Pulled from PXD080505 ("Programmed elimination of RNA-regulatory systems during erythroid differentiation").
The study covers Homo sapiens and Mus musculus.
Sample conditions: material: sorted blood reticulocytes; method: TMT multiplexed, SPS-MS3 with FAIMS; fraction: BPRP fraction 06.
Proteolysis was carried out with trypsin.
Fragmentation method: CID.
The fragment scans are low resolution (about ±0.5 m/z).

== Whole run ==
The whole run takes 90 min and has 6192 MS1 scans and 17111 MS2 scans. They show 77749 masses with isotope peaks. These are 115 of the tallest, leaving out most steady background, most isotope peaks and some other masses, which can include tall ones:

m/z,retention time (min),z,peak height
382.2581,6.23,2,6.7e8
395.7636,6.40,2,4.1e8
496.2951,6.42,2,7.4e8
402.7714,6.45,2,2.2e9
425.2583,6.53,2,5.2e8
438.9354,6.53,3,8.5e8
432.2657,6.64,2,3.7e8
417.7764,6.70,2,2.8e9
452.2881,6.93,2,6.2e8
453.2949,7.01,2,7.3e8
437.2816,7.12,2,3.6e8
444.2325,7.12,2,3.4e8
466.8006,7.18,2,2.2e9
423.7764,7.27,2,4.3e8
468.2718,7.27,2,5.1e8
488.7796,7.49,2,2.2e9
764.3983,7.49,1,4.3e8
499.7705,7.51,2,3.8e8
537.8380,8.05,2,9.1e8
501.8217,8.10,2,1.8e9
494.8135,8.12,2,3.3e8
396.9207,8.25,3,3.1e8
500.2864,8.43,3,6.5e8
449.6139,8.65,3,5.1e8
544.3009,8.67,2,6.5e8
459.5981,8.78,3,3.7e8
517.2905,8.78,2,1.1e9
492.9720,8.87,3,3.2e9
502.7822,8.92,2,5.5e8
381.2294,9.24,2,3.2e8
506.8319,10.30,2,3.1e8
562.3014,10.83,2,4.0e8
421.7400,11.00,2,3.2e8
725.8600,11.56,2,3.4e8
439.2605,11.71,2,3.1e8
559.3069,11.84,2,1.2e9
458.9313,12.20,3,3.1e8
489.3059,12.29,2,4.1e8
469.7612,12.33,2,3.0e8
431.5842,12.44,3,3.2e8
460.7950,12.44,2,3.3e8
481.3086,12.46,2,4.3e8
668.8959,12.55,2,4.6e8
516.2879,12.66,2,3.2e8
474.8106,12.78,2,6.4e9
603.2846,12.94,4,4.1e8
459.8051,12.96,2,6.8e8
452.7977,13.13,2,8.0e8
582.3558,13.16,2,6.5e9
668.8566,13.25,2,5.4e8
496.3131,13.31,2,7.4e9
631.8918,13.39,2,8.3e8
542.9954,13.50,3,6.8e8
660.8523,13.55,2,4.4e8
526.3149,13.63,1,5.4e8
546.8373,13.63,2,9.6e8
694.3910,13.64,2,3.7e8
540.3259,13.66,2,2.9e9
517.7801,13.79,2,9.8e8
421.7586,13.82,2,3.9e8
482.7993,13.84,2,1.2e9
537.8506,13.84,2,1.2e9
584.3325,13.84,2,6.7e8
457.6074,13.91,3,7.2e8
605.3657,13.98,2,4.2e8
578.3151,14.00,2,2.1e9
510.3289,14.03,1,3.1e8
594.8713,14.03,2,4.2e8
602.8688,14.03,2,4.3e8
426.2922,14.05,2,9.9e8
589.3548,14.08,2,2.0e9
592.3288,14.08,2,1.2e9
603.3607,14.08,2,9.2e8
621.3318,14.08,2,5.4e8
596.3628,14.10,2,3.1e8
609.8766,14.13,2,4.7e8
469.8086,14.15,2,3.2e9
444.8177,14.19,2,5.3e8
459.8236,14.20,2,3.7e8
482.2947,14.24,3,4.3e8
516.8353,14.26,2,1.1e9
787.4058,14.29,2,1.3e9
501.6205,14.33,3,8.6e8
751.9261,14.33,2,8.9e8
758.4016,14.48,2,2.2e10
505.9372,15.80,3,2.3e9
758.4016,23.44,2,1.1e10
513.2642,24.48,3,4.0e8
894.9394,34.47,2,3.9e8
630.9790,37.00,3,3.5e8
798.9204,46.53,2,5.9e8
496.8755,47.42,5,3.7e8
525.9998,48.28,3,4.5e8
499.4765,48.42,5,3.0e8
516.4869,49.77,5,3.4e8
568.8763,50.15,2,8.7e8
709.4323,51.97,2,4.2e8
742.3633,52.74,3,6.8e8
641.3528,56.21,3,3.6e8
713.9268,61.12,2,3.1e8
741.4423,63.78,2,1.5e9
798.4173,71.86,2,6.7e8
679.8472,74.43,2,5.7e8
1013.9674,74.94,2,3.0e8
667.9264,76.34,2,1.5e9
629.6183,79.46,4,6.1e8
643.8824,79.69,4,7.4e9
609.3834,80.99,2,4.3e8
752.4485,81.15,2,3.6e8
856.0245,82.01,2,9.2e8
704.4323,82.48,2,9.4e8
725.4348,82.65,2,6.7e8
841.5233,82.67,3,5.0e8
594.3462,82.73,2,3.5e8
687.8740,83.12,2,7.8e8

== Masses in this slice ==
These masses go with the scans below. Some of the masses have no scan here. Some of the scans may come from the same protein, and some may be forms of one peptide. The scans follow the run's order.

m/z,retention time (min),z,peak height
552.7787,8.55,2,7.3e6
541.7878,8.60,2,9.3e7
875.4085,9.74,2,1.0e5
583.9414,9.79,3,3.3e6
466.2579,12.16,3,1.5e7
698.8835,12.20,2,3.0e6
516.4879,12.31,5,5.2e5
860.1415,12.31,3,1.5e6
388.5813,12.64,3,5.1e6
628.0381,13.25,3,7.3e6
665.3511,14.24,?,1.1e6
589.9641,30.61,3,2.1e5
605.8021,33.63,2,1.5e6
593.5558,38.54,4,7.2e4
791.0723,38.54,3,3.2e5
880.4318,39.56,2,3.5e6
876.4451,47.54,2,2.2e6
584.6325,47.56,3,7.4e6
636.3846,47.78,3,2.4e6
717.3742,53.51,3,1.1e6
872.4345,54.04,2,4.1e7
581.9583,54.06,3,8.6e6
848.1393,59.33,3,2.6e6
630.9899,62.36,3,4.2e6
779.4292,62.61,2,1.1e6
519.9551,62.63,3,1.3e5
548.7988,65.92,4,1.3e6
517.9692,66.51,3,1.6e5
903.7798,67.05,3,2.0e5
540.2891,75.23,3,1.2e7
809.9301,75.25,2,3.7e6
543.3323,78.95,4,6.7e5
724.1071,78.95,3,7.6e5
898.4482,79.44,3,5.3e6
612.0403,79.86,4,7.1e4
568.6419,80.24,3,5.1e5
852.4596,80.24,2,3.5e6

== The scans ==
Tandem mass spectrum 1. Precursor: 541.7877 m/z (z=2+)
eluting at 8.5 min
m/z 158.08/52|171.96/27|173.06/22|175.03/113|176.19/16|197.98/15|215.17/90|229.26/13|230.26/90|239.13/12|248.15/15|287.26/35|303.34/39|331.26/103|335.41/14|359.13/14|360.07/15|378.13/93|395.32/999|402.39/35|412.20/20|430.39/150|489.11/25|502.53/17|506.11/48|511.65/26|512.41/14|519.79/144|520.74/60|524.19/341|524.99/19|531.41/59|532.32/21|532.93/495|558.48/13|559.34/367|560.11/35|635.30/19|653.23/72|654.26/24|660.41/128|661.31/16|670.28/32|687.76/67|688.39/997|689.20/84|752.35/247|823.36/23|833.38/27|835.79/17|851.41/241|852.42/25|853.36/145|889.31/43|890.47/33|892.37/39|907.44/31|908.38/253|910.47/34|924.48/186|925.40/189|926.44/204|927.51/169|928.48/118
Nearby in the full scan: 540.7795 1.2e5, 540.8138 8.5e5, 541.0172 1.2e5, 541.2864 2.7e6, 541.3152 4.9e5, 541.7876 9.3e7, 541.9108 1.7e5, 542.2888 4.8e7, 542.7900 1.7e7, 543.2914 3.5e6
What each peak is:
m/z 395.32: y3
m/z 688.39: b4
m/z 532.93: p-H2O^2
m/z 559.34: b3
m/z 524.19: y4
m/z 908.38: b6
m/z 752.35: y6
m/z 851.41: b5
m/z 430.39: b2
m/z 660.41: a4
m/z 175.03: y1
m/z 331.26: b1
m/z 378.13: y3-NH3
m/z 215.17: y2-NH3
m/z 689.20: b4+i
m/z 653.23: y5
m/z 531.41: a3
m/z 158.08: y1-NH3
m/z 506.11: y4-H2O
m/z 303.34: a1
m/z 402.39: a2
m/z 670.28: b4-H2O
m/z 833.38: b5-H2O
m/z 852.42: b5+i
m/z 654.26: y5+i
m/z 823.36: a5
m/z 524.99: y4+i
Top candidate: [TMT6plex]-TVEEYGR - secure
From: Spectrin beta chain, erythrocytic (Sptb, P15508)

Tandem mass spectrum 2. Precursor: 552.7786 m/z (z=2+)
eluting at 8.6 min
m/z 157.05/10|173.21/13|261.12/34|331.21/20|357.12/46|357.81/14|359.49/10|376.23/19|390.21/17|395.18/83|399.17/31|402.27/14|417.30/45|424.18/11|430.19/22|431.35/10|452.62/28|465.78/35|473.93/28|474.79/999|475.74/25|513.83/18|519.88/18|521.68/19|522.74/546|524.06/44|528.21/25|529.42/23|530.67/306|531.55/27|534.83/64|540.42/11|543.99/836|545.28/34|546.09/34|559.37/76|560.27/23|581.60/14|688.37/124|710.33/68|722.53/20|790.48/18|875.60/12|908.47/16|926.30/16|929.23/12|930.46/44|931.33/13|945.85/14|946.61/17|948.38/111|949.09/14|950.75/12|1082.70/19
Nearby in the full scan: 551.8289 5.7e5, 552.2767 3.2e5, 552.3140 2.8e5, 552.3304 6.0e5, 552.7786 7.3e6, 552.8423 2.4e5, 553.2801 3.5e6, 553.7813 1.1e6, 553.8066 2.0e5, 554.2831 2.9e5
Compared with scan 1, this peptide measures about 21.98 Da heavier. Shared peaks include that scan's b1, b2, b3 and y3. Moved by the same mass: scan 1's b4 to 710.33, b6 to 930.46, y4 to 546.09.
What each peak is:
m/z 543.99: p-H2O^2
m/z 395.18: y3
m/z 559.37: b3
m/z 710.33: b4
m/z 930.46: b6
m/z 546.09: y4
m/z 528.21: y4-H2O
m/z 560.27: b3+i
m/z 430.19: b2
m/z 331.21: b1
m/z 931.33: b6+i
Top candidate: [TMT6plex]-TVEEYGR with a sodium ion in place of a proton (+21.982 Da); the site is not settled - favoured
From: Spectrin beta chain, erythrocytic (Sptb, P15508), if the peptide is right

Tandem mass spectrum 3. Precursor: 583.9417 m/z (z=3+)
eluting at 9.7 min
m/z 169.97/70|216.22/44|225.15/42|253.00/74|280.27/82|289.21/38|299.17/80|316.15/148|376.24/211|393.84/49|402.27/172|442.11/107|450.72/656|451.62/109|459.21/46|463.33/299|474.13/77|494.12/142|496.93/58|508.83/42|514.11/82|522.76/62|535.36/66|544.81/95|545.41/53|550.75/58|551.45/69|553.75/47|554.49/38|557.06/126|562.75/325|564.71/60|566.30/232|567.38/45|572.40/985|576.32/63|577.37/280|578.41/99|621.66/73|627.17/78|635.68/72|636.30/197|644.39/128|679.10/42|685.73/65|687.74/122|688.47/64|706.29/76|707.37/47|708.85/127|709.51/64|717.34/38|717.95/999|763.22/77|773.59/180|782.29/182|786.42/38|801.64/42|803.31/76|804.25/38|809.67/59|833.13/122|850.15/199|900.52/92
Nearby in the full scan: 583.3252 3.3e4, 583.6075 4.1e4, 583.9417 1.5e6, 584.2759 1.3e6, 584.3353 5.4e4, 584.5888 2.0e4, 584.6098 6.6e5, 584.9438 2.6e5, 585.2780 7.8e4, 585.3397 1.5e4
What each peak is:
m/z 717.95: y10^2
m/z 450.72: y6^2
m/z 562.75: y8^2
m/z 463.33: y2
m/z 577.37: y3
m/z 376.24: y1
m/z 636.30: y9^2
m/z 782.29: y11^2
m/z 773.59: y11-H2O^2
m/z 402.27: y5^2
m/z 316.15: b2
m/z 494.12: y7^2
m/z 644.39: b10^2
m/z 708.85: y10-H2O^2
m/z 687.74: b11^2
m/z 578.41: y3+i
m/z 900.52: y6
m/z 763.22: b5
m/z 522.76: b8^2
m/z 786.42: y5-NH3
m/z 289.21: y3^2
Top candidate: WEYM[Oxidation]HSPPENSK[TMT6plex] - secure
From: Oxygen-dependent coproporphyrinogen-III oxidase, mitochondrial (Cpox, P36552)

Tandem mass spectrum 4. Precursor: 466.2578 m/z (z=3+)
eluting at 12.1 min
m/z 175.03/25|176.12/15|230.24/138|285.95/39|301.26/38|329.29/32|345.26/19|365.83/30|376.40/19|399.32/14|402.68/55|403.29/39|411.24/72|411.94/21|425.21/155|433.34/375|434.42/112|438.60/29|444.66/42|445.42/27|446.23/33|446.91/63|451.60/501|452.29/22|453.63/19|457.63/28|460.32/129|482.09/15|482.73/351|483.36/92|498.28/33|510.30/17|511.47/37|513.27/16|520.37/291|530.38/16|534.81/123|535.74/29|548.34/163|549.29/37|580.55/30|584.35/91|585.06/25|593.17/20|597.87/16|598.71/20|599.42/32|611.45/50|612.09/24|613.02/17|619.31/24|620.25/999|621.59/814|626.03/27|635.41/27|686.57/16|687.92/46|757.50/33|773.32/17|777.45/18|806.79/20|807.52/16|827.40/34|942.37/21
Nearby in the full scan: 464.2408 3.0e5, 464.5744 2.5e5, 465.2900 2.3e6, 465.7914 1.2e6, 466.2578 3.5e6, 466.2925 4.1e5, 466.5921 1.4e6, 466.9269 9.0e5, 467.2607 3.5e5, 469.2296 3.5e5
What each peak is:
m/z 433.34: y2
m/z 482.73: b6^2
m/z 460.32: p-H2O^3
m/z 534.81: y7^2
m/z 434.42: y2+i
m/z 402.68: y5^2
m/z 301.26: a1
m/z 511.47: b7^2
m/z 827.40: b5
m/z 329.29: b1
Top candidate: [TMT6plex]-VYTPHDGK[TMT6plex] with a sodium ion in place of a proton (+21.982 Da) (unlocalised) - probable
From: Spectrin beta chain, erythrocytic (Sptb, P15508)

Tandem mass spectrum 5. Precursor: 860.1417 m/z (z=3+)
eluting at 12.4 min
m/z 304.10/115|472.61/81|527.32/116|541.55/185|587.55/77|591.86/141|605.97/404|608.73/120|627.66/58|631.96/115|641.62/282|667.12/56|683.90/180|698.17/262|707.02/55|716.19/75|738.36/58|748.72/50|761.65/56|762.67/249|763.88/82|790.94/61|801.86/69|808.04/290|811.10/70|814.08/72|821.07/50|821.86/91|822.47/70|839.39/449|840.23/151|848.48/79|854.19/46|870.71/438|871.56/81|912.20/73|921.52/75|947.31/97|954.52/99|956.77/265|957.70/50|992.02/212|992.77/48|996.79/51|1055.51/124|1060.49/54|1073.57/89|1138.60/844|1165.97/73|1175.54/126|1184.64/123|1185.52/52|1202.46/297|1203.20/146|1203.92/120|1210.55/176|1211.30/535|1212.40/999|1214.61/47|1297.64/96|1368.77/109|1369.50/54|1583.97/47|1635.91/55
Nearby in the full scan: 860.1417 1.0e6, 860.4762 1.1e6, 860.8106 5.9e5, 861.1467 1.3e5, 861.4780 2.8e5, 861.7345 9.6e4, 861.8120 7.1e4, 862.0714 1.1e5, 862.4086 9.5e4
What each peak is:
m/z 1138.60: b14^2
m/z 839.39: y7
m/z 870.71: b9^2
m/z 605.97: b4^2
m/z 1202.46: b15^2
m/z 641.62: b5^2
m/z 956.77: b11^2
m/z 698.17: b6^2
m/z 762.67: b7^2
m/z 992.02: b12^2
m/z 541.55: b3^2
m/z 840.23: y7+i
m/z 1055.51: y9
m/z 1184.64: y10
m/z 304.10: y2
m/z 1368.77: y12
m/z 954.52: y8
m/z 1297.64: y11
m/z 1073.57: b13^2
m/z 587.55: b1
m/z 912.20: b10-H2O^2
m/z 822.47: y7-NH3
m/z 738.36: y6
m/z 1185.52: y10+i
m/z 996.79: y15^2
m/z 854.19: p-H2O^3
Top candidate: [TMT6plex]-K[TMT6plex]K[TMT6plex]HEAIETDTAAYEER - secure
From: Spectrin beta chain, erythrocytic (Sptb, P15508)

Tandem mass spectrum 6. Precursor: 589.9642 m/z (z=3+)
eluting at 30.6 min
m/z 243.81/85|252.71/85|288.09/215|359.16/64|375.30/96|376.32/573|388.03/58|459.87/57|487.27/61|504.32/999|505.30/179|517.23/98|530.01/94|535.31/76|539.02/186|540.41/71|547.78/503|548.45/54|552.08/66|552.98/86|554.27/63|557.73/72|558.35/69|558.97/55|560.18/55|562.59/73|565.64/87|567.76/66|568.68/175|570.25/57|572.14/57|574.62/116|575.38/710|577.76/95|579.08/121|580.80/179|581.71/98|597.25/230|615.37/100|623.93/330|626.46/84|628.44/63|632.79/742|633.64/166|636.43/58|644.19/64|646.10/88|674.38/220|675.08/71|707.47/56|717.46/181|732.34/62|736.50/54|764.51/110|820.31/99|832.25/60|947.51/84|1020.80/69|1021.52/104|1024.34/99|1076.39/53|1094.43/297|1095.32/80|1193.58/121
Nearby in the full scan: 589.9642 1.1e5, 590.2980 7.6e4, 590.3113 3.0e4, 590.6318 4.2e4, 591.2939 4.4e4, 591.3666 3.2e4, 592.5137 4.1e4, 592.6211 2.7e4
What each peak is:
m/z 504.32: y2
m/z 632.79: b11^2
m/z 575.38: y3
m/z 376.32: y1
m/z 547.78: b9^2
m/z 623.93: b11-H2O^2
m/z 1094.43: b9
m/z 597.25: b10^2
m/z 674.38: y4
m/z 288.09: y3^2
m/z 717.46: b6
m/z 505.30: y2+i
m/z 1193.58: b10
m/z 820.31: y12^2
m/z 517.23: b4
m/z 552.98: y8-H2O^2
m/z 252.71: y2^2
m/z 947.51: b8
m/z 626.46: y9^2
m/z 1095.32: b9+i
m/z 558.35: y3-NH3
m/z 487.27: y2-NH3
m/z 832.25: b7
m/z 459.87: y6-H2O^2
m/z 1076.39: b9-H2O
Top candidate: QIFQEADDM[Oxidation]VAQK[TMT6plex] - secure
From: Spectrin beta chain, erythrocytic (Sptb, P15508)

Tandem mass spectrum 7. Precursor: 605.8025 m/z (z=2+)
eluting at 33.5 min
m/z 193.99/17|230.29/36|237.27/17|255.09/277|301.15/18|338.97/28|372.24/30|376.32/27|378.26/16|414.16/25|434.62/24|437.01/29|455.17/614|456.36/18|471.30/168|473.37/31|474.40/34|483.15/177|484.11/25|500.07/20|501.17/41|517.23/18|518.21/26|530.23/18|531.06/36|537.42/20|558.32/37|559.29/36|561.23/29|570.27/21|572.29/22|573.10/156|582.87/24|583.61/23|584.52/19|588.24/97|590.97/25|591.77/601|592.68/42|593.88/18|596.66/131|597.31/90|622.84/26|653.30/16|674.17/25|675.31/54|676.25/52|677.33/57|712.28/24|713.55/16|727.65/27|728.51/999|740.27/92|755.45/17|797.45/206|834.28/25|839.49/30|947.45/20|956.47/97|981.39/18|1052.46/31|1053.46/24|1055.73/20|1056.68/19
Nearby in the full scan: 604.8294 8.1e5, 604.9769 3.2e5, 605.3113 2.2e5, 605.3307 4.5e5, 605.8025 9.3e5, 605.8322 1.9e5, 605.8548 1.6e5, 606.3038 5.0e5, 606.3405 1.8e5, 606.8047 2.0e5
What each peak is: -
Top candidate: unknown

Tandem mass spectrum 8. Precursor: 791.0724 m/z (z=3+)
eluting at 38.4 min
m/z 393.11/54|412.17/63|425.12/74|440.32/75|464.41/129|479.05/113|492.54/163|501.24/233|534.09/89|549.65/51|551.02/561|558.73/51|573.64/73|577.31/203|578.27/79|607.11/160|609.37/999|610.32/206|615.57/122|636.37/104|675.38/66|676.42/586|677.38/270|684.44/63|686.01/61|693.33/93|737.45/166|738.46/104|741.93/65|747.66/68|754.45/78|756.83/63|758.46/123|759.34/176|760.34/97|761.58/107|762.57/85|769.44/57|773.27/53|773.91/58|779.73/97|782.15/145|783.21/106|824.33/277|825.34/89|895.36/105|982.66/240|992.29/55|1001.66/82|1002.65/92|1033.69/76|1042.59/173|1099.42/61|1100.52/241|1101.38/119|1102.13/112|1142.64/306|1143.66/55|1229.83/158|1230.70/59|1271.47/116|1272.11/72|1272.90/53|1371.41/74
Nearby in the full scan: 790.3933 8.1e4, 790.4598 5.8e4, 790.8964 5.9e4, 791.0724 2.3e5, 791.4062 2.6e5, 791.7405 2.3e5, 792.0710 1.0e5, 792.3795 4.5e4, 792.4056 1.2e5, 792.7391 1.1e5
What each peak is:
m/z 609.37: y5
m/z 676.42: b4
m/z 551.02: b8^2
m/z 1142.64: y10
m/z 824.33: y7
m/z 677.38: b4+i
m/z 1100.52: b8
m/z 982.66: y9
m/z 610.32: y5+i
m/z 577.31: b3
m/z 1042.59: b17^2
m/z 737.45: y6
m/z 1229.83: b9
m/z 464.41: b2
m/z 615.57: b9^2
m/z 1101.38: b8+i
m/z 1271.47: y11
m/z 895.36: y8
m/z 636.37: y11^2
m/z 825.34: y7+i
m/z 1001.66: b7
m/z 578.27: b3+i
m/z 1033.69: b17-H2O^2
m/z 425.12: y3
m/z 686.01: y12^2
m/z 1230.70: b9+i
m/z 1143.66: y10+i
m/z 393.11: b1
Top candidate: [TMT6plex]-YAIVNPNVEC[Carbamidomethyl]SASQPSHLR - secure
From: Centrosomal protein POC5 (Poc5, Q9DBS8)

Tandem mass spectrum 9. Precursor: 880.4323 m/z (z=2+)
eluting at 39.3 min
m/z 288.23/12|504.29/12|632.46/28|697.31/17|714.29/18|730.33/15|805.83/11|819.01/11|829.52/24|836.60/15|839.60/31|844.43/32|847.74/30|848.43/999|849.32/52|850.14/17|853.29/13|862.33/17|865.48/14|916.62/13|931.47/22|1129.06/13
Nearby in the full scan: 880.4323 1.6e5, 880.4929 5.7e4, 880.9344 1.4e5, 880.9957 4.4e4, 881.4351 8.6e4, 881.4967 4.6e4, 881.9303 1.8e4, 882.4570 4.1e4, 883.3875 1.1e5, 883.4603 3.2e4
What each peak is:
m/z 844.43: a5
m/z 931.47: a6
m/z 288.23: y2
Top candidate: [TMT6plex]-C[Carbamidomethyl]STFM[Oxidation]SSPVTELR - uncertain
From: Oxygen-dependent coproporphyrinogen-III oxidase, mitochondrial (Cpox, P36552), if the peptide is right

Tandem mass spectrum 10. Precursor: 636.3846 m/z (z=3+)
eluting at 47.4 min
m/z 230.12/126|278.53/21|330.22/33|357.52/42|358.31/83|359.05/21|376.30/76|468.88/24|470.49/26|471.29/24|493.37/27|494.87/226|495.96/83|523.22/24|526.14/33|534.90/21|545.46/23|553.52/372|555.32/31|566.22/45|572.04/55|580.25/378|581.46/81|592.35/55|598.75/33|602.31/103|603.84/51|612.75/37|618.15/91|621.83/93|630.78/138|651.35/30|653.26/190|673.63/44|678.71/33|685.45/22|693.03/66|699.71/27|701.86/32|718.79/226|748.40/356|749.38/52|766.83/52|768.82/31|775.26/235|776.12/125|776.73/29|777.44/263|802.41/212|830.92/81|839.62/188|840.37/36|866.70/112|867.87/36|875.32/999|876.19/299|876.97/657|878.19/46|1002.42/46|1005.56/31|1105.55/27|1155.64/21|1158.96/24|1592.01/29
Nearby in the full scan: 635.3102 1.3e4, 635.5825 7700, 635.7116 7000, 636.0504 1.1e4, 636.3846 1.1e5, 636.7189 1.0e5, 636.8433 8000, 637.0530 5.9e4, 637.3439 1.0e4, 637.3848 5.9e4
What each peak is:
m/z 580.25: b6^2
m/z 553.52: y5^2
m/z 748.40: y4
m/z 775.26: y9^2
m/z 718.79: y8^2
m/z 802.41: b5
m/z 653.26: y7^2
m/z 630.78: p-H2O^3
m/z 602.31: b3
m/z 618.15: y6^2
m/z 358.31: b1 or y1-H2O
m/z 376.30: y1
m/z 693.03: b8^2
m/z 749.38: y4+i
m/z 330.22: a1
m/z 651.35: y3
m/z 1105.55: y5
m/z 523.22: y2
Top candidate: [TMT6plex]-QLMAEK[TMT6plex]PQFK[TMT6plex] - secure
From: Spectrin beta chain, erythrocytic (Sptb, P15508)

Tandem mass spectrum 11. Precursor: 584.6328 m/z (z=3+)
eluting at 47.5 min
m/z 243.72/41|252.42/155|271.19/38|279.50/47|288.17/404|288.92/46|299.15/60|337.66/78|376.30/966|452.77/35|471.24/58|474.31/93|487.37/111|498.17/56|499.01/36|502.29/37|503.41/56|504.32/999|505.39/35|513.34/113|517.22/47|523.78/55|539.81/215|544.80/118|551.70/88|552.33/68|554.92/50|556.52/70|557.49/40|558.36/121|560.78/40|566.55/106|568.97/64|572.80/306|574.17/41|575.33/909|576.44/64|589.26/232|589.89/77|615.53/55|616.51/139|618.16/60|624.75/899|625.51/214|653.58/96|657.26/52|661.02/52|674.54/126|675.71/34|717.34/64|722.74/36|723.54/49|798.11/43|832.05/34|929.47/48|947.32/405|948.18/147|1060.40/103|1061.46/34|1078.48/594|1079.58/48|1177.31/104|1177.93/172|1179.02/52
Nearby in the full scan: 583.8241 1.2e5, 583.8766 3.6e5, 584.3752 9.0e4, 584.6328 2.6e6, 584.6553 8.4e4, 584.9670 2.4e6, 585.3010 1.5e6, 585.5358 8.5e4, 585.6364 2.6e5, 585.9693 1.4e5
Compared with scan 6, the neutral mass is about 15.99 Da lighter. The peaks in common include scan 6's b4, b6, b8, y1, y2, y3, y3^2 and y4. Shifted by that mass, divided by the ion's charge: that scan's b9 to 1078.48, b9^2 to 539.81, b10 to 1177.31, b10^2 to 589.26, b11^2 to 624.75.
What each peak is:
m/z 504.32: y2
m/z 376.30: y1
m/z 575.33: y3
m/z 624.75: b11^2
m/z 1078.48: b9
m/z 947.32: b8
m/z 288.17: y3^2
m/z 589.26: b10^2
m/z 539.81: b9^2
m/z 948.18: b8+i
m/z 674.54: y4
m/z 558.36: y3-NH3
m/z 544.80: y8-H2O^2
m/z 487.37: y2-NH3
m/z 1177.31: b10
m/z 1060.40: b9-H2O
m/z 474.31: b8^2
m/z 576.44: y3+i
m/z 717.34: b6
m/z 1079.58: b9+i
m/z 929.47: b8-H2O
m/z 517.22: b4
m/z 505.39: y2+i
m/z 675.71: y4+i
Top candidate: QIFQEADDMVAQK[TMT6plex] - secure
From: Spectrin beta chain, erythrocytic (Sptb, P15508)

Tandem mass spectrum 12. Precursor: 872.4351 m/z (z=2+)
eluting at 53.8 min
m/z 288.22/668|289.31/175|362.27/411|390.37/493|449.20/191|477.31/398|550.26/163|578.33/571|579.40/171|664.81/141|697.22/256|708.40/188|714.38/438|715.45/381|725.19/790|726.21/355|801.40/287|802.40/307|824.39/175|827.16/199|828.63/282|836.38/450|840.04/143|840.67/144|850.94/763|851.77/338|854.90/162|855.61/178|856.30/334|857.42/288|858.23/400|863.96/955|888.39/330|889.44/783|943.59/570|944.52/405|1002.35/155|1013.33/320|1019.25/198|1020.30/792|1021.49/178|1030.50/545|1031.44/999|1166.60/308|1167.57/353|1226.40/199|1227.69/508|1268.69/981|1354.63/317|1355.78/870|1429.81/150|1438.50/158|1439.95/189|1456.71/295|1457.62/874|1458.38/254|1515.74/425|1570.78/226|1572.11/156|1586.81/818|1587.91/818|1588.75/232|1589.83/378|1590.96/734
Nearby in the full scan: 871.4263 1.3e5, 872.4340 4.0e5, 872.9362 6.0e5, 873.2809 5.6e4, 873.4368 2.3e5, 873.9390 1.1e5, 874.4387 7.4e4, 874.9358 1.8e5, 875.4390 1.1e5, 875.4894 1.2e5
What each peak is:
m/z 725.19: b4
m/z 288.22: y2
m/z 578.33: b3
m/z 943.59: b6
m/z 1030.50: b7
m/z 390.37: b1
m/z 714.38: y6
m/z 362.27: a1
m/z 944.52: b6+i
m/z 477.31: b2
m/z 726.21: b4+i
m/z 856.30: b5
m/z 888.39: y8
m/z 1354.63: y12
m/z 1166.60: y10
m/z 1456.71: b11
m/z 801.40: y7
m/z 828.63: a5
m/z 1226.40: b9
m/z 449.20: a2
m/z 708.40: b4-NH3
m/z 579.40: b3+i
m/z 550.26: a3
m/z 1438.50: b11-H2O
Top candidate: [TMT6plex]-C[Carbamidomethyl]STFMSSPVTELR - secure
From: Oxygen-dependent coproporphyrinogen-III oxidase, mitochondrial (Cpox, P36552)

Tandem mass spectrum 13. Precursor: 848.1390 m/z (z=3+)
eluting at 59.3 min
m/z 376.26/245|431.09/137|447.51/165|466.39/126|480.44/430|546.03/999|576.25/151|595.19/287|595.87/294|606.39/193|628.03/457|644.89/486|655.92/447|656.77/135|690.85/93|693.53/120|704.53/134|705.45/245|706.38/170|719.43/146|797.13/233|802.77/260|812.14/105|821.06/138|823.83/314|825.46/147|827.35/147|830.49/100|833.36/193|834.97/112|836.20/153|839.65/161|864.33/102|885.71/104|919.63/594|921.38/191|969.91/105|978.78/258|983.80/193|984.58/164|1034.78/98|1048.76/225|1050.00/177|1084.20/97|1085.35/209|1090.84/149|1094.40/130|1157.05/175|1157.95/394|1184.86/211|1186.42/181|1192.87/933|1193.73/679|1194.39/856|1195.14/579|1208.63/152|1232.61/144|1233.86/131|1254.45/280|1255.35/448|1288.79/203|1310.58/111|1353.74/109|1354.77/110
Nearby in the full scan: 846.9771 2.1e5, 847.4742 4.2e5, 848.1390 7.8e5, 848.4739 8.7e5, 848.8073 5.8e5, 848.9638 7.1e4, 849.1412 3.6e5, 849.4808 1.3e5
What each peak is: -
Top candidate: no reliable match

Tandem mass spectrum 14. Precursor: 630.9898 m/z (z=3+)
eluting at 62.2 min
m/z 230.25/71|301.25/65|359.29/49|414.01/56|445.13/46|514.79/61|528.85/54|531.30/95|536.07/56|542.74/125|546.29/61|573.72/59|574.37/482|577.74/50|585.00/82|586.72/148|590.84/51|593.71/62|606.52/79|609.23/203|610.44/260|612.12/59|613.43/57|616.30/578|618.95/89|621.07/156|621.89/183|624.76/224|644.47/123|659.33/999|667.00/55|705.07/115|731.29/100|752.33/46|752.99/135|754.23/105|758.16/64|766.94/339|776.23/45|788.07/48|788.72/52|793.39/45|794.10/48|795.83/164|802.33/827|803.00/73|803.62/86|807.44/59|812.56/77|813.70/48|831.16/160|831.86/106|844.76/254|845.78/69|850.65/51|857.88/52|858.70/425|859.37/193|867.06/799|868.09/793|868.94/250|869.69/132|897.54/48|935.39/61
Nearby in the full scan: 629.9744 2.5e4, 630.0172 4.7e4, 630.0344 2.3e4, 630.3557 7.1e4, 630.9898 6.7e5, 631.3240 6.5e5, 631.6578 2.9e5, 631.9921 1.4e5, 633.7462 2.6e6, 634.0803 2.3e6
What each peak is: -
Top candidate: unidentified

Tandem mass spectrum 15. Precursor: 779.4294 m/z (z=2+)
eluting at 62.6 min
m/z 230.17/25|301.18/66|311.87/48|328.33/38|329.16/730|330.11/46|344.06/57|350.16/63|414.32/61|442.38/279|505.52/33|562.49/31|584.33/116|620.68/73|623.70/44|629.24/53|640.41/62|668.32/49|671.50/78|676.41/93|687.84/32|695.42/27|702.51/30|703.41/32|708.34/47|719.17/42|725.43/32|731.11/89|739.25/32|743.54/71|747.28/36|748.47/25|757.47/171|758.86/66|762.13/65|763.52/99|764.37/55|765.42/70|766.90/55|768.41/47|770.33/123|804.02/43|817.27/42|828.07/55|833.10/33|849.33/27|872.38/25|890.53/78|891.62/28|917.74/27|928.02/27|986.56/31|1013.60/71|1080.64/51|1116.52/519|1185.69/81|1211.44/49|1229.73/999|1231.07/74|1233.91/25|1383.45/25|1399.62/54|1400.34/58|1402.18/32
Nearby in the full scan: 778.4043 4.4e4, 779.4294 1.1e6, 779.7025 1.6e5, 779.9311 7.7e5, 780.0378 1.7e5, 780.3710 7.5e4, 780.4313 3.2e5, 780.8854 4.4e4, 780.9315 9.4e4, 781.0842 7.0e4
What each peak is:
m/z 1229.73: y11 or b9
m/z 329.16: y3
m/z 1116.52: y10
m/z 442.38: b2
m/z 770.33: p-H2O^2
m/z 676.41: y6
m/z 890.53: y8
m/z 1013.60: b7
m/z 640.41: a4
m/z 414.32: a2
m/z 668.32: b4
m/z 891.62: y8+i
Top candidate: [TMT6plex]-VLPETLMTDGPR - secure
From: T-complex protein 11-like protein 2 (Tcp11l2, Q8K1H7)

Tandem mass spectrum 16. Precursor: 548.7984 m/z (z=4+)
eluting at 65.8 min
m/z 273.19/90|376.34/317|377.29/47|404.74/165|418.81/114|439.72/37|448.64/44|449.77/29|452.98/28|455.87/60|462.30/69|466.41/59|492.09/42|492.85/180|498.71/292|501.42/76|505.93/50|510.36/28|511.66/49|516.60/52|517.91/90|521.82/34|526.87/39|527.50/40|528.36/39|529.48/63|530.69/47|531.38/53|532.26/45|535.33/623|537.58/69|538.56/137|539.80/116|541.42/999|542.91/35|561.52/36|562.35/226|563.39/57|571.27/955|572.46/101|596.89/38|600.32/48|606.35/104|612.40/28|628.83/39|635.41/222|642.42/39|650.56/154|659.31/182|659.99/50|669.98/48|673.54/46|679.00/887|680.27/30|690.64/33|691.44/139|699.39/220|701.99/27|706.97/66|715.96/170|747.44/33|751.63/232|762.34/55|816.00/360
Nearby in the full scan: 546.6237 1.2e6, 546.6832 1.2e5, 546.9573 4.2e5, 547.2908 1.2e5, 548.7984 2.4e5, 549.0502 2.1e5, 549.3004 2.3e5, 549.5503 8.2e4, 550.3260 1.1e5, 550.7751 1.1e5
What each peak is:
m/z 541.42: y13^3
m/z 571.27: b3
m/z 679.00: y10^2
m/z 816.00: b14^2
m/z 376.34: y1
m/z 498.71: y11^3
m/z 751.63: b13^2
m/z 562.35: y2
m/z 635.41: y9^2
m/z 699.39: b5
m/z 659.31: b11^2
m/z 715.96: b12^2
m/z 650.56: b11-H2O^2
m/z 691.44: y3
m/z 418.81: b6^2
m/z 572.46: b3+i
m/z 517.91: y12^3
m/z 563.39: y2+i
m/z 762.34: y4
m/z 377.29: y1+i
m/z 642.42: b4
m/z 747.44: y11^2
Top candidate: [TMT6plex]-LIDAGHSEAATIAEWK[TMT6plex] with a sodium ion in place of a proton (+21.982 Da) (unlocalised) - probable
From: Spectrin beta chain, erythrocytic (Sptb, P15508)

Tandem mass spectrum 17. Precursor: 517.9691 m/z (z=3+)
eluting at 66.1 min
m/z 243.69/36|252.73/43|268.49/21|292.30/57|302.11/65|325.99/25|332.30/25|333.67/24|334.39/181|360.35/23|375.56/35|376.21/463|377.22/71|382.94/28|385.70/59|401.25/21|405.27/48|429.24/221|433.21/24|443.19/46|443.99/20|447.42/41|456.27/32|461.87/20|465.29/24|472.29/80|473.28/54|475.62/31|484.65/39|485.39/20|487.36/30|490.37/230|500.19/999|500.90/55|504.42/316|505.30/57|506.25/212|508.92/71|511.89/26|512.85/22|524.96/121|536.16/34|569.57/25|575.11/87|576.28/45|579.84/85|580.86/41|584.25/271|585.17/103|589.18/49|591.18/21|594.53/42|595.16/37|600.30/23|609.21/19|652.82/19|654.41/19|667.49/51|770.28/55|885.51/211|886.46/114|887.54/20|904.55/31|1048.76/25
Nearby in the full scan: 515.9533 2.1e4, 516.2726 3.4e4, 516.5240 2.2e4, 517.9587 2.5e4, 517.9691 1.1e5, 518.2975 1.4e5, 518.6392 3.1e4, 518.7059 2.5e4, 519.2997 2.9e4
What each peak is:
m/z 376.21: y1
m/z 504.42: y2
m/z 584.25: b3
m/z 885.51: b5
m/z 334.39: y3^2
m/z 524.96: b6^2
m/z 886.46: b5+i
m/z 585.17: b3+i
m/z 579.84: b7-H2O^2
m/z 377.22: y1+i
m/z 505.30: y2+i
m/z 667.49: y3
m/z 456.27: b2
Top candidate: [TMT6plex]-LLQWDYQK[TMT6plex] - secure
From: T-complex protein 11-like protein 2 (Tcp11l2, Q8K1H7)

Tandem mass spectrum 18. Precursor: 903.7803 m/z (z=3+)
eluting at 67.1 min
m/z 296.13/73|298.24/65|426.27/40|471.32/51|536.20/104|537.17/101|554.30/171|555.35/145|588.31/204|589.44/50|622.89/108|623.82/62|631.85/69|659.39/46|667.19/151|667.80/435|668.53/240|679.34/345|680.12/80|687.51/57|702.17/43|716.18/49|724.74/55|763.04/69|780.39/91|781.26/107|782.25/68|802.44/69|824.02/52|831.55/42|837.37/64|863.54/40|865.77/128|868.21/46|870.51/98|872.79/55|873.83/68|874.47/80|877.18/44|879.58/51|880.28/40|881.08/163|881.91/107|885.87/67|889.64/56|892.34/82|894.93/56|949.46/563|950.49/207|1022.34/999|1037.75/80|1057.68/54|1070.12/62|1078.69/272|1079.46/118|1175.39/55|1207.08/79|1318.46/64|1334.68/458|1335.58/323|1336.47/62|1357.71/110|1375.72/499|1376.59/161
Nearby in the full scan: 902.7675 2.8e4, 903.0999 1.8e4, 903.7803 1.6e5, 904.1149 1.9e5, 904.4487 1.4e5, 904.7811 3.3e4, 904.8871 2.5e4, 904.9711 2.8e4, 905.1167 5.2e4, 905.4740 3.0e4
What each peak is:
m/z 1022.34: b17^2
m/z 949.46: b7
m/z 1375.72: b11
m/z 1334.68: y12
m/z 667.80: y12^2
m/z 679.34: b11-H2O^2
m/z 1335.58: y12+i
m/z 1078.69: b18^2
m/z 950.49: b7+i
m/z 588.31: b9^2
m/z 554.30: y5
m/z 881.08: y16^2
m/z 1376.59: b11+i
m/z 1357.71: b11-H2O
m/z 536.20: y5-H2O
m/z 780.39: y7
m/z 892.34: b15-H2O^2
m/z 802.44: b6
m/z 298.24: y3
m/z 687.51: b5
m/z 471.32: b3
m/z 426.27: y4
Top candidate: [TMT6plex]-AVASEDM[Oxidation]PESLPEAEQLLQQHAA - secure
From: Spectrin beta chain, erythrocytic (Sptb, P15508)

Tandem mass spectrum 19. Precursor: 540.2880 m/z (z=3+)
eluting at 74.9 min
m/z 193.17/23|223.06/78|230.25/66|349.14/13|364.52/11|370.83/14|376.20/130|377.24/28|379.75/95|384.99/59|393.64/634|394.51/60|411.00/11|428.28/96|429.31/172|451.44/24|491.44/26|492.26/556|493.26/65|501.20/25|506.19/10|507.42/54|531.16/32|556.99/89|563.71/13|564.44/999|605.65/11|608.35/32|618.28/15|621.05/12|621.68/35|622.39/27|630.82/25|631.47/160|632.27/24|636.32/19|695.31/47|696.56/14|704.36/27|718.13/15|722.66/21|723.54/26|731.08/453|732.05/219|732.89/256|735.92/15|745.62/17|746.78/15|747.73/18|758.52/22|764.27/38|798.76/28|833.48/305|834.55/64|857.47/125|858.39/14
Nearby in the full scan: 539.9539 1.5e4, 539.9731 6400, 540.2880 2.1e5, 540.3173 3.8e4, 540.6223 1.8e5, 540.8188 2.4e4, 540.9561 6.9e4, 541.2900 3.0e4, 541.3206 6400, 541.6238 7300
What each peak is:
m/z 564.44: y7^2
m/z 492.26: b2 or b6^2
m/z 376.20: y1
m/z 428.28: b5^2
m/z 556.99: b7^2
m/z 507.42: y2
m/z 764.27: y4
m/z 451.44: y5^2
Top candidate: [TMT6plex]-FDILDQEMK[TMT6plex] + a sodium ion in place of a proton (+21.982 Da) (site open) - probable
From: Spectrin beta chain, erythrocytic (Sptb, P15508)

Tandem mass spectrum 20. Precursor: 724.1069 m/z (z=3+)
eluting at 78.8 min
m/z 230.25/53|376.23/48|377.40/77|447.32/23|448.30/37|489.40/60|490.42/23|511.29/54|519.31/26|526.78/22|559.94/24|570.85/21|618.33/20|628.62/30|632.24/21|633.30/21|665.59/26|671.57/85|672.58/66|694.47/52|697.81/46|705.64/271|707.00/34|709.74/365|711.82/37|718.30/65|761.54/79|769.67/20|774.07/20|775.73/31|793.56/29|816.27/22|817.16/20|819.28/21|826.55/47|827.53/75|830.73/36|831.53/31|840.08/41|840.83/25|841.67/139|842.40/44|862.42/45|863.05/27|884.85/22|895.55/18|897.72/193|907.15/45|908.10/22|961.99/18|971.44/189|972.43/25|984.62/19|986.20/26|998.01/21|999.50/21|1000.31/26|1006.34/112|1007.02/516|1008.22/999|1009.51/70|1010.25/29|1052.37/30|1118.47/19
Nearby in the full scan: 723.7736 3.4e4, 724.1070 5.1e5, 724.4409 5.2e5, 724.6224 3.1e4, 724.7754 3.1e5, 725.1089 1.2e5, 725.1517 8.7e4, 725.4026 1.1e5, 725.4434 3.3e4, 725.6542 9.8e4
What each peak is:
m/z 709.74: b9^2
m/z 705.64: y8^2
m/z 897.72: y12^2
m/z 841.67: b11^2
m/z 761.54: b5
m/z 489.40: y2
m/z 376.23: y1
m/z 826.55: y10^2
m/z 448.30: b2
m/z 519.31: b3
m/z 559.94: b6^2
m/z 490.42: y2+i
Top candidate: [TMT6plex]-FAALEK[TMT6plex]PTTLELK[TMT6plex] and a sodium ion in place of a proton (+21.982 Da), position not fixed by the fragments - probable
From: Spectrin beta chain, erythrocytic (Sptb, P15508)

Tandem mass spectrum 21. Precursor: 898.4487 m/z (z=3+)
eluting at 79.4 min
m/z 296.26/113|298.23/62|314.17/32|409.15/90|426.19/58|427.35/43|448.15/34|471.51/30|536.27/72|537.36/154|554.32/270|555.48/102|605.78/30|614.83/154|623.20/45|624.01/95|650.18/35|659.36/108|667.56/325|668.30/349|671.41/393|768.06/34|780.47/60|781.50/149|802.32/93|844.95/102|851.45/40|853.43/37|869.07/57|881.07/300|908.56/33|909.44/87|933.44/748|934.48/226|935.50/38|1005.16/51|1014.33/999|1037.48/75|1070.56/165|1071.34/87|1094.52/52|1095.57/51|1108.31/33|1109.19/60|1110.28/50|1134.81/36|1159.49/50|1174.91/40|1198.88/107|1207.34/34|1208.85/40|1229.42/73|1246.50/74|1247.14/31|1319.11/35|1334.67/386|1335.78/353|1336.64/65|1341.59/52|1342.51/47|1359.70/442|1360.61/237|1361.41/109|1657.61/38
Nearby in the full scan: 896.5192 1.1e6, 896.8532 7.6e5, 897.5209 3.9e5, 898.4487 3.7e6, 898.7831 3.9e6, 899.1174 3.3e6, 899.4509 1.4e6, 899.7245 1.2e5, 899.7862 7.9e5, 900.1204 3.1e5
Against scan 18, the neutral mass is about 15.99 Da lighter. Shared peaks include scan 18's b6, y3, y4, y5, y7, y12 and y16^2. Moved by the same mass, divided by the ion's charge: that scan's b7 to 933.44, b11 to 1359.70, b17^2 to 1014.33, b18^2 to 1070.56.
What each peak is:
m/z 1014.33: b17^2
m/z 933.44: b7
m/z 1359.70: b11
m/z 671.41: b11-H2O^2
m/z 1334.67: y12
m/z 1335.78: y12+i
m/z 668.30: y12^2
m/z 881.07: y16^2
m/z 554.32: y5
m/z 1360.61: b11+i
m/z 934.48: b7+i
m/z 1070.56: b18^2
m/z 1198.88: b20^2
m/z 555.48: y5+i
m/z 624.01: b10^2
m/z 802.32: b6
m/z 409.15: y4-NH3
m/z 1037.48: y9
m/z 1246.50: b10
m/z 536.27: y5-H2O
m/z 298.23: y3
m/z 780.47: y7
m/z 426.19: y4
m/z 1341.59: b11-H2O
m/z 1005.16: b17-H2O^2
m/z 1159.49: b9
m/z 1342.51: b11-H2O+i
m/z 1134.81: b19^2
m/z 768.06: y14^2
m/z 908.56: y8
Top candidate: [TMT6plex]-AVASEDMPESLPEAEQLLQQHAA - secure
From: Spectrin beta chain, erythrocytic (Sptb, P15508)

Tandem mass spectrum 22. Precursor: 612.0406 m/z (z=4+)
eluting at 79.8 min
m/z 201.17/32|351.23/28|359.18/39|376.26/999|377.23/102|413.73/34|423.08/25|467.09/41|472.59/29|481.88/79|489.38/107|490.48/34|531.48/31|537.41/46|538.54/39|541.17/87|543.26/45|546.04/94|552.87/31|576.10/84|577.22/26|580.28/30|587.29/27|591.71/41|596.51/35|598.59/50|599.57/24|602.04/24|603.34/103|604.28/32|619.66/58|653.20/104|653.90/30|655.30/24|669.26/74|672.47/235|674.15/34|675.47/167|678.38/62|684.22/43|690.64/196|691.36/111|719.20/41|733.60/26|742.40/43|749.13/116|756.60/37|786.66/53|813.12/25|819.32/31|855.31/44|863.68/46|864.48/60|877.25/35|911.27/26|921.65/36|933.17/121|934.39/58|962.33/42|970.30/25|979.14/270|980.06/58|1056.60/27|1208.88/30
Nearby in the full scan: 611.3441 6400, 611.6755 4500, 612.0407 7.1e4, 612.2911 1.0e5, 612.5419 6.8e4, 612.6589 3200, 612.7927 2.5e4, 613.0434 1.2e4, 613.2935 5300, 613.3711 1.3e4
What each peak is:
m/z 376.26: y1
m/z 979.14: b17^2
m/z 672.47: b6
m/z 933.17: b8
m/z 489.38: y2
m/z 377.23: y1+i
m/z 546.04: y8^2
m/z 541.17: b9^2
m/z 678.38: b11^2
m/z 543.26: b5
m/z 742.40: b12^2
m/z 490.48: y2+i
m/z 201.17: a2
m/z 655.30: b6-NH3
Top candidate: DLQDAENFFQFQGDADDLK[TMT6plex] - secure
From: Spectrin beta chain, erythrocytic (Sptb, P15508)

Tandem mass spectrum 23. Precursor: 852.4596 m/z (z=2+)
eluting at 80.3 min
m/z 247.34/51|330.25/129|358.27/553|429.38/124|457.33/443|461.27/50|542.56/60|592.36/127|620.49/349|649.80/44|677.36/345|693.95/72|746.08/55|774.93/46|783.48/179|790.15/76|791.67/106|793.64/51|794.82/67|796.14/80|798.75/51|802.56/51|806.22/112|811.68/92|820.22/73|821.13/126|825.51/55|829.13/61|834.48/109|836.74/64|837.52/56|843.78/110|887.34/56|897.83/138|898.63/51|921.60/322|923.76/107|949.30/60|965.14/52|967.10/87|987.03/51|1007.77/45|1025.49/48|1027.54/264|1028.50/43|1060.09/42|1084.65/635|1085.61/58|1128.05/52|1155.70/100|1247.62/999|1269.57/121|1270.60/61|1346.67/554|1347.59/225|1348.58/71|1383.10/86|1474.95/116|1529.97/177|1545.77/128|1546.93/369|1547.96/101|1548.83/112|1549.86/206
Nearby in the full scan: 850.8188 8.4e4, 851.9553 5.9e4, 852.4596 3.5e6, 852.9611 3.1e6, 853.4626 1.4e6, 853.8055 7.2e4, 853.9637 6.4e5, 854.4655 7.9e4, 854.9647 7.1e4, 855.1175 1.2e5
What each peak is:
m/z 1247.62: y10
m/z 1084.65: y9
m/z 1346.67: y11
m/z 358.27: b1
m/z 457.33: b2
m/z 620.49: y5 or b3
m/z 677.36: b4
m/z 921.60: b6
m/z 1027.54: y8
m/z 1347.59: y11+i
m/z 783.48: y6
m/z 1529.97: b11
m/z 330.25: a1
m/z 592.36: a3
m/z 429.38: a2
m/z 1269.57: b9
m/z 843.78: p-H2O^2
m/z 1155.70: b8
m/z 1270.60: b9+i
m/z 1085.61: y9+i
m/z 1028.50: y8+i
Top candidate: [TMT6plex]-QVYGPFYANIFR - secure
From: T-complex protein 11-like protein 2 (Tcp11l2, Q8K1H7)

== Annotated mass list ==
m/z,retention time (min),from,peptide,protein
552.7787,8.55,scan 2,[TMT6plex]-TVEEYGR + a sodium ion in place of a proton (+21.982 Da) (site open) (uncertain),"Sptb, if the peptide is right"
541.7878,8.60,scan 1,[TMT6plex]-TVEEYGR,Sptb
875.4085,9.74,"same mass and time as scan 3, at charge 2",WEYM[Oxidation]HSPPENSK[TMT6plex],Cpox
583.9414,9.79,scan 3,WEYM[Oxidation]HSPPENSK[TMT6plex],Cpox
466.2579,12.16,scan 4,"[TMT6plex]-VYTPHDGK[TMT6plex] plus a sodium ion in place of a proton (+21.982 Da), site not determined",Sptb
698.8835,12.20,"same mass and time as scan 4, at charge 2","[TMT6plex]-VYTPHDGK[TMT6plex], carrying a sodium ion in place of a proton (+21.982 Da) at an undetermined site",Sptb
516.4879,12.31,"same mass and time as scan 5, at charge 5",[TMT6plex]-K[TMT6plex]K[TMT6plex]HEAIETDTAAYEER,Sptb
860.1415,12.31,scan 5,[TMT6plex]-K[TMT6plex]K[TMT6plex]HEAIETDTAAYEER,Sptb
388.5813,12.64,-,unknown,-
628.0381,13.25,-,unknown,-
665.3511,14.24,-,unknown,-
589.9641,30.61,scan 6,QIFQEADDM[Oxidation]VAQK[TMT6plex],Sptb
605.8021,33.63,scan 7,unknown,-
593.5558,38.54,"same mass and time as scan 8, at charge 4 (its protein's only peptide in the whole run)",[TMT6plex]-YAIVNPNVEC[Carbamidomethyl]SASQPSHLR,Poc5 (rests on one peptide)
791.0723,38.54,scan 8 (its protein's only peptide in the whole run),[TMT6plex]-YAIVNPNVEC[Carbamidomethyl]SASQPSHLR,Poc5 (rests on one peptide)
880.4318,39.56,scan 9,[TMT6plex]-C[Carbamidomethyl]STFM[Oxidation]SSPVTELR (uncertain),"Cpox, if the peptide is right"
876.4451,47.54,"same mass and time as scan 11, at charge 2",QIFQEADDMVAQK[TMT6plex],Sptb
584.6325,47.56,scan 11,QIFQEADDMVAQK[TMT6plex],Sptb
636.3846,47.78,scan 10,[TMT6plex]-QLMAEK[TMT6plex]PQFK[TMT6plex],Sptb
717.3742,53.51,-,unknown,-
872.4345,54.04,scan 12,[TMT6plex]-C[Carbamidomethyl]STFMSSPVTELR,Cpox
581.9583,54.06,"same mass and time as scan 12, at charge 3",[TMT6plex]-C[Carbamidomethyl]STFMSSPVTELR,Cpox
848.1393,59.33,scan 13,unknown,-
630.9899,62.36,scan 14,unknown,-
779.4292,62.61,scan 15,[TMT6plex]-VLPETLMTDGPR,Tcp11l2
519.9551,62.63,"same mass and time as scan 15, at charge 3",[TMT6plex]-VLPETLMTDGPR,Tcp11l2
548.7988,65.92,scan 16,"[TMT6plex]-LIDAGHSEAATIAEWK[TMT6plex], carrying a sodium ion in place of a proton (+21.982 Da) at an undetermined site",Sptb
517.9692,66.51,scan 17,[TMT6plex]-LLQWDYQK[TMT6plex],Tcp11l2
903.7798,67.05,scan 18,[TMT6plex]-AVASEDM[Oxidation]PESLPEAEQLLQQHAA,Sptb
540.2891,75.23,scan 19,[TMT6plex]-FDILDQEMK[TMT6plex] + a sodium ion in place of a proton (+21.982 Da) (site open),Sptb
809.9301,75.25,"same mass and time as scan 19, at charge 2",[TMT6plex]-FDILDQEMK[TMT6plex] with a sodium ion in place of a proton (+21.982 Da) (unlocalised),Sptb
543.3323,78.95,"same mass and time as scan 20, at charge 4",[TMT6plex]-FAALEK[TMT6plex]PTTLELK[TMT6plex] with a sodium ion in place of a proton (+21.982 Da); the site is not settled,Sptb
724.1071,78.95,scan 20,"[TMT6plex]-FAALEK[TMT6plex]PTTLELK[TMT6plex] and a sodium ion in place of a proton (+21.982 Da), position not fixed by the fragments",Sptb
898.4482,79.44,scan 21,[TMT6plex]-AVASEDMPESLPEAEQLLQQHAA,Sptb
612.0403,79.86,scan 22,DLQDAENFFQFQGDADDLK[TMT6plex],Sptb
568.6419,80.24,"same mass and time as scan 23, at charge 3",[TMT6plex]-QVYGPFYANIFR,Tcp11l2
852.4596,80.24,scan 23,[TMT6plex]-QVYGPFYANIFR,Tcp11l2

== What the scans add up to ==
- Scans 1, 4, 5, 6, 10, 11, 16, 18, 19, 20, 21 and 22: 10 peptides of Spectrin beta chain, erythrocytic (Sptb, P15508). These scans cover residues 380-387, 454-469, 687-699, 730-748, 882-890, 1075-1097, 1330-1339, 1624-1630, 1748-1763 and 2056-2068 of its 2128 residues. Scan 2 may belong here too.
- Scans 3 and 12: 2 peptides of Oxygen-dependent coproporphyrinogen-III oxidase, mitochondrial (Cpox, P36552). These scans cover residues 116-128 and 416-427 of its 443 residues. Scan 9 may belong here too.
- Scans 15, 17 and 23: 3 peptides of T-complex protein 11-like protein 2 (Tcp11l2, Q8K1H7). These scans cover residues 306-313, 315-326 and 487-498 of its 517 residues.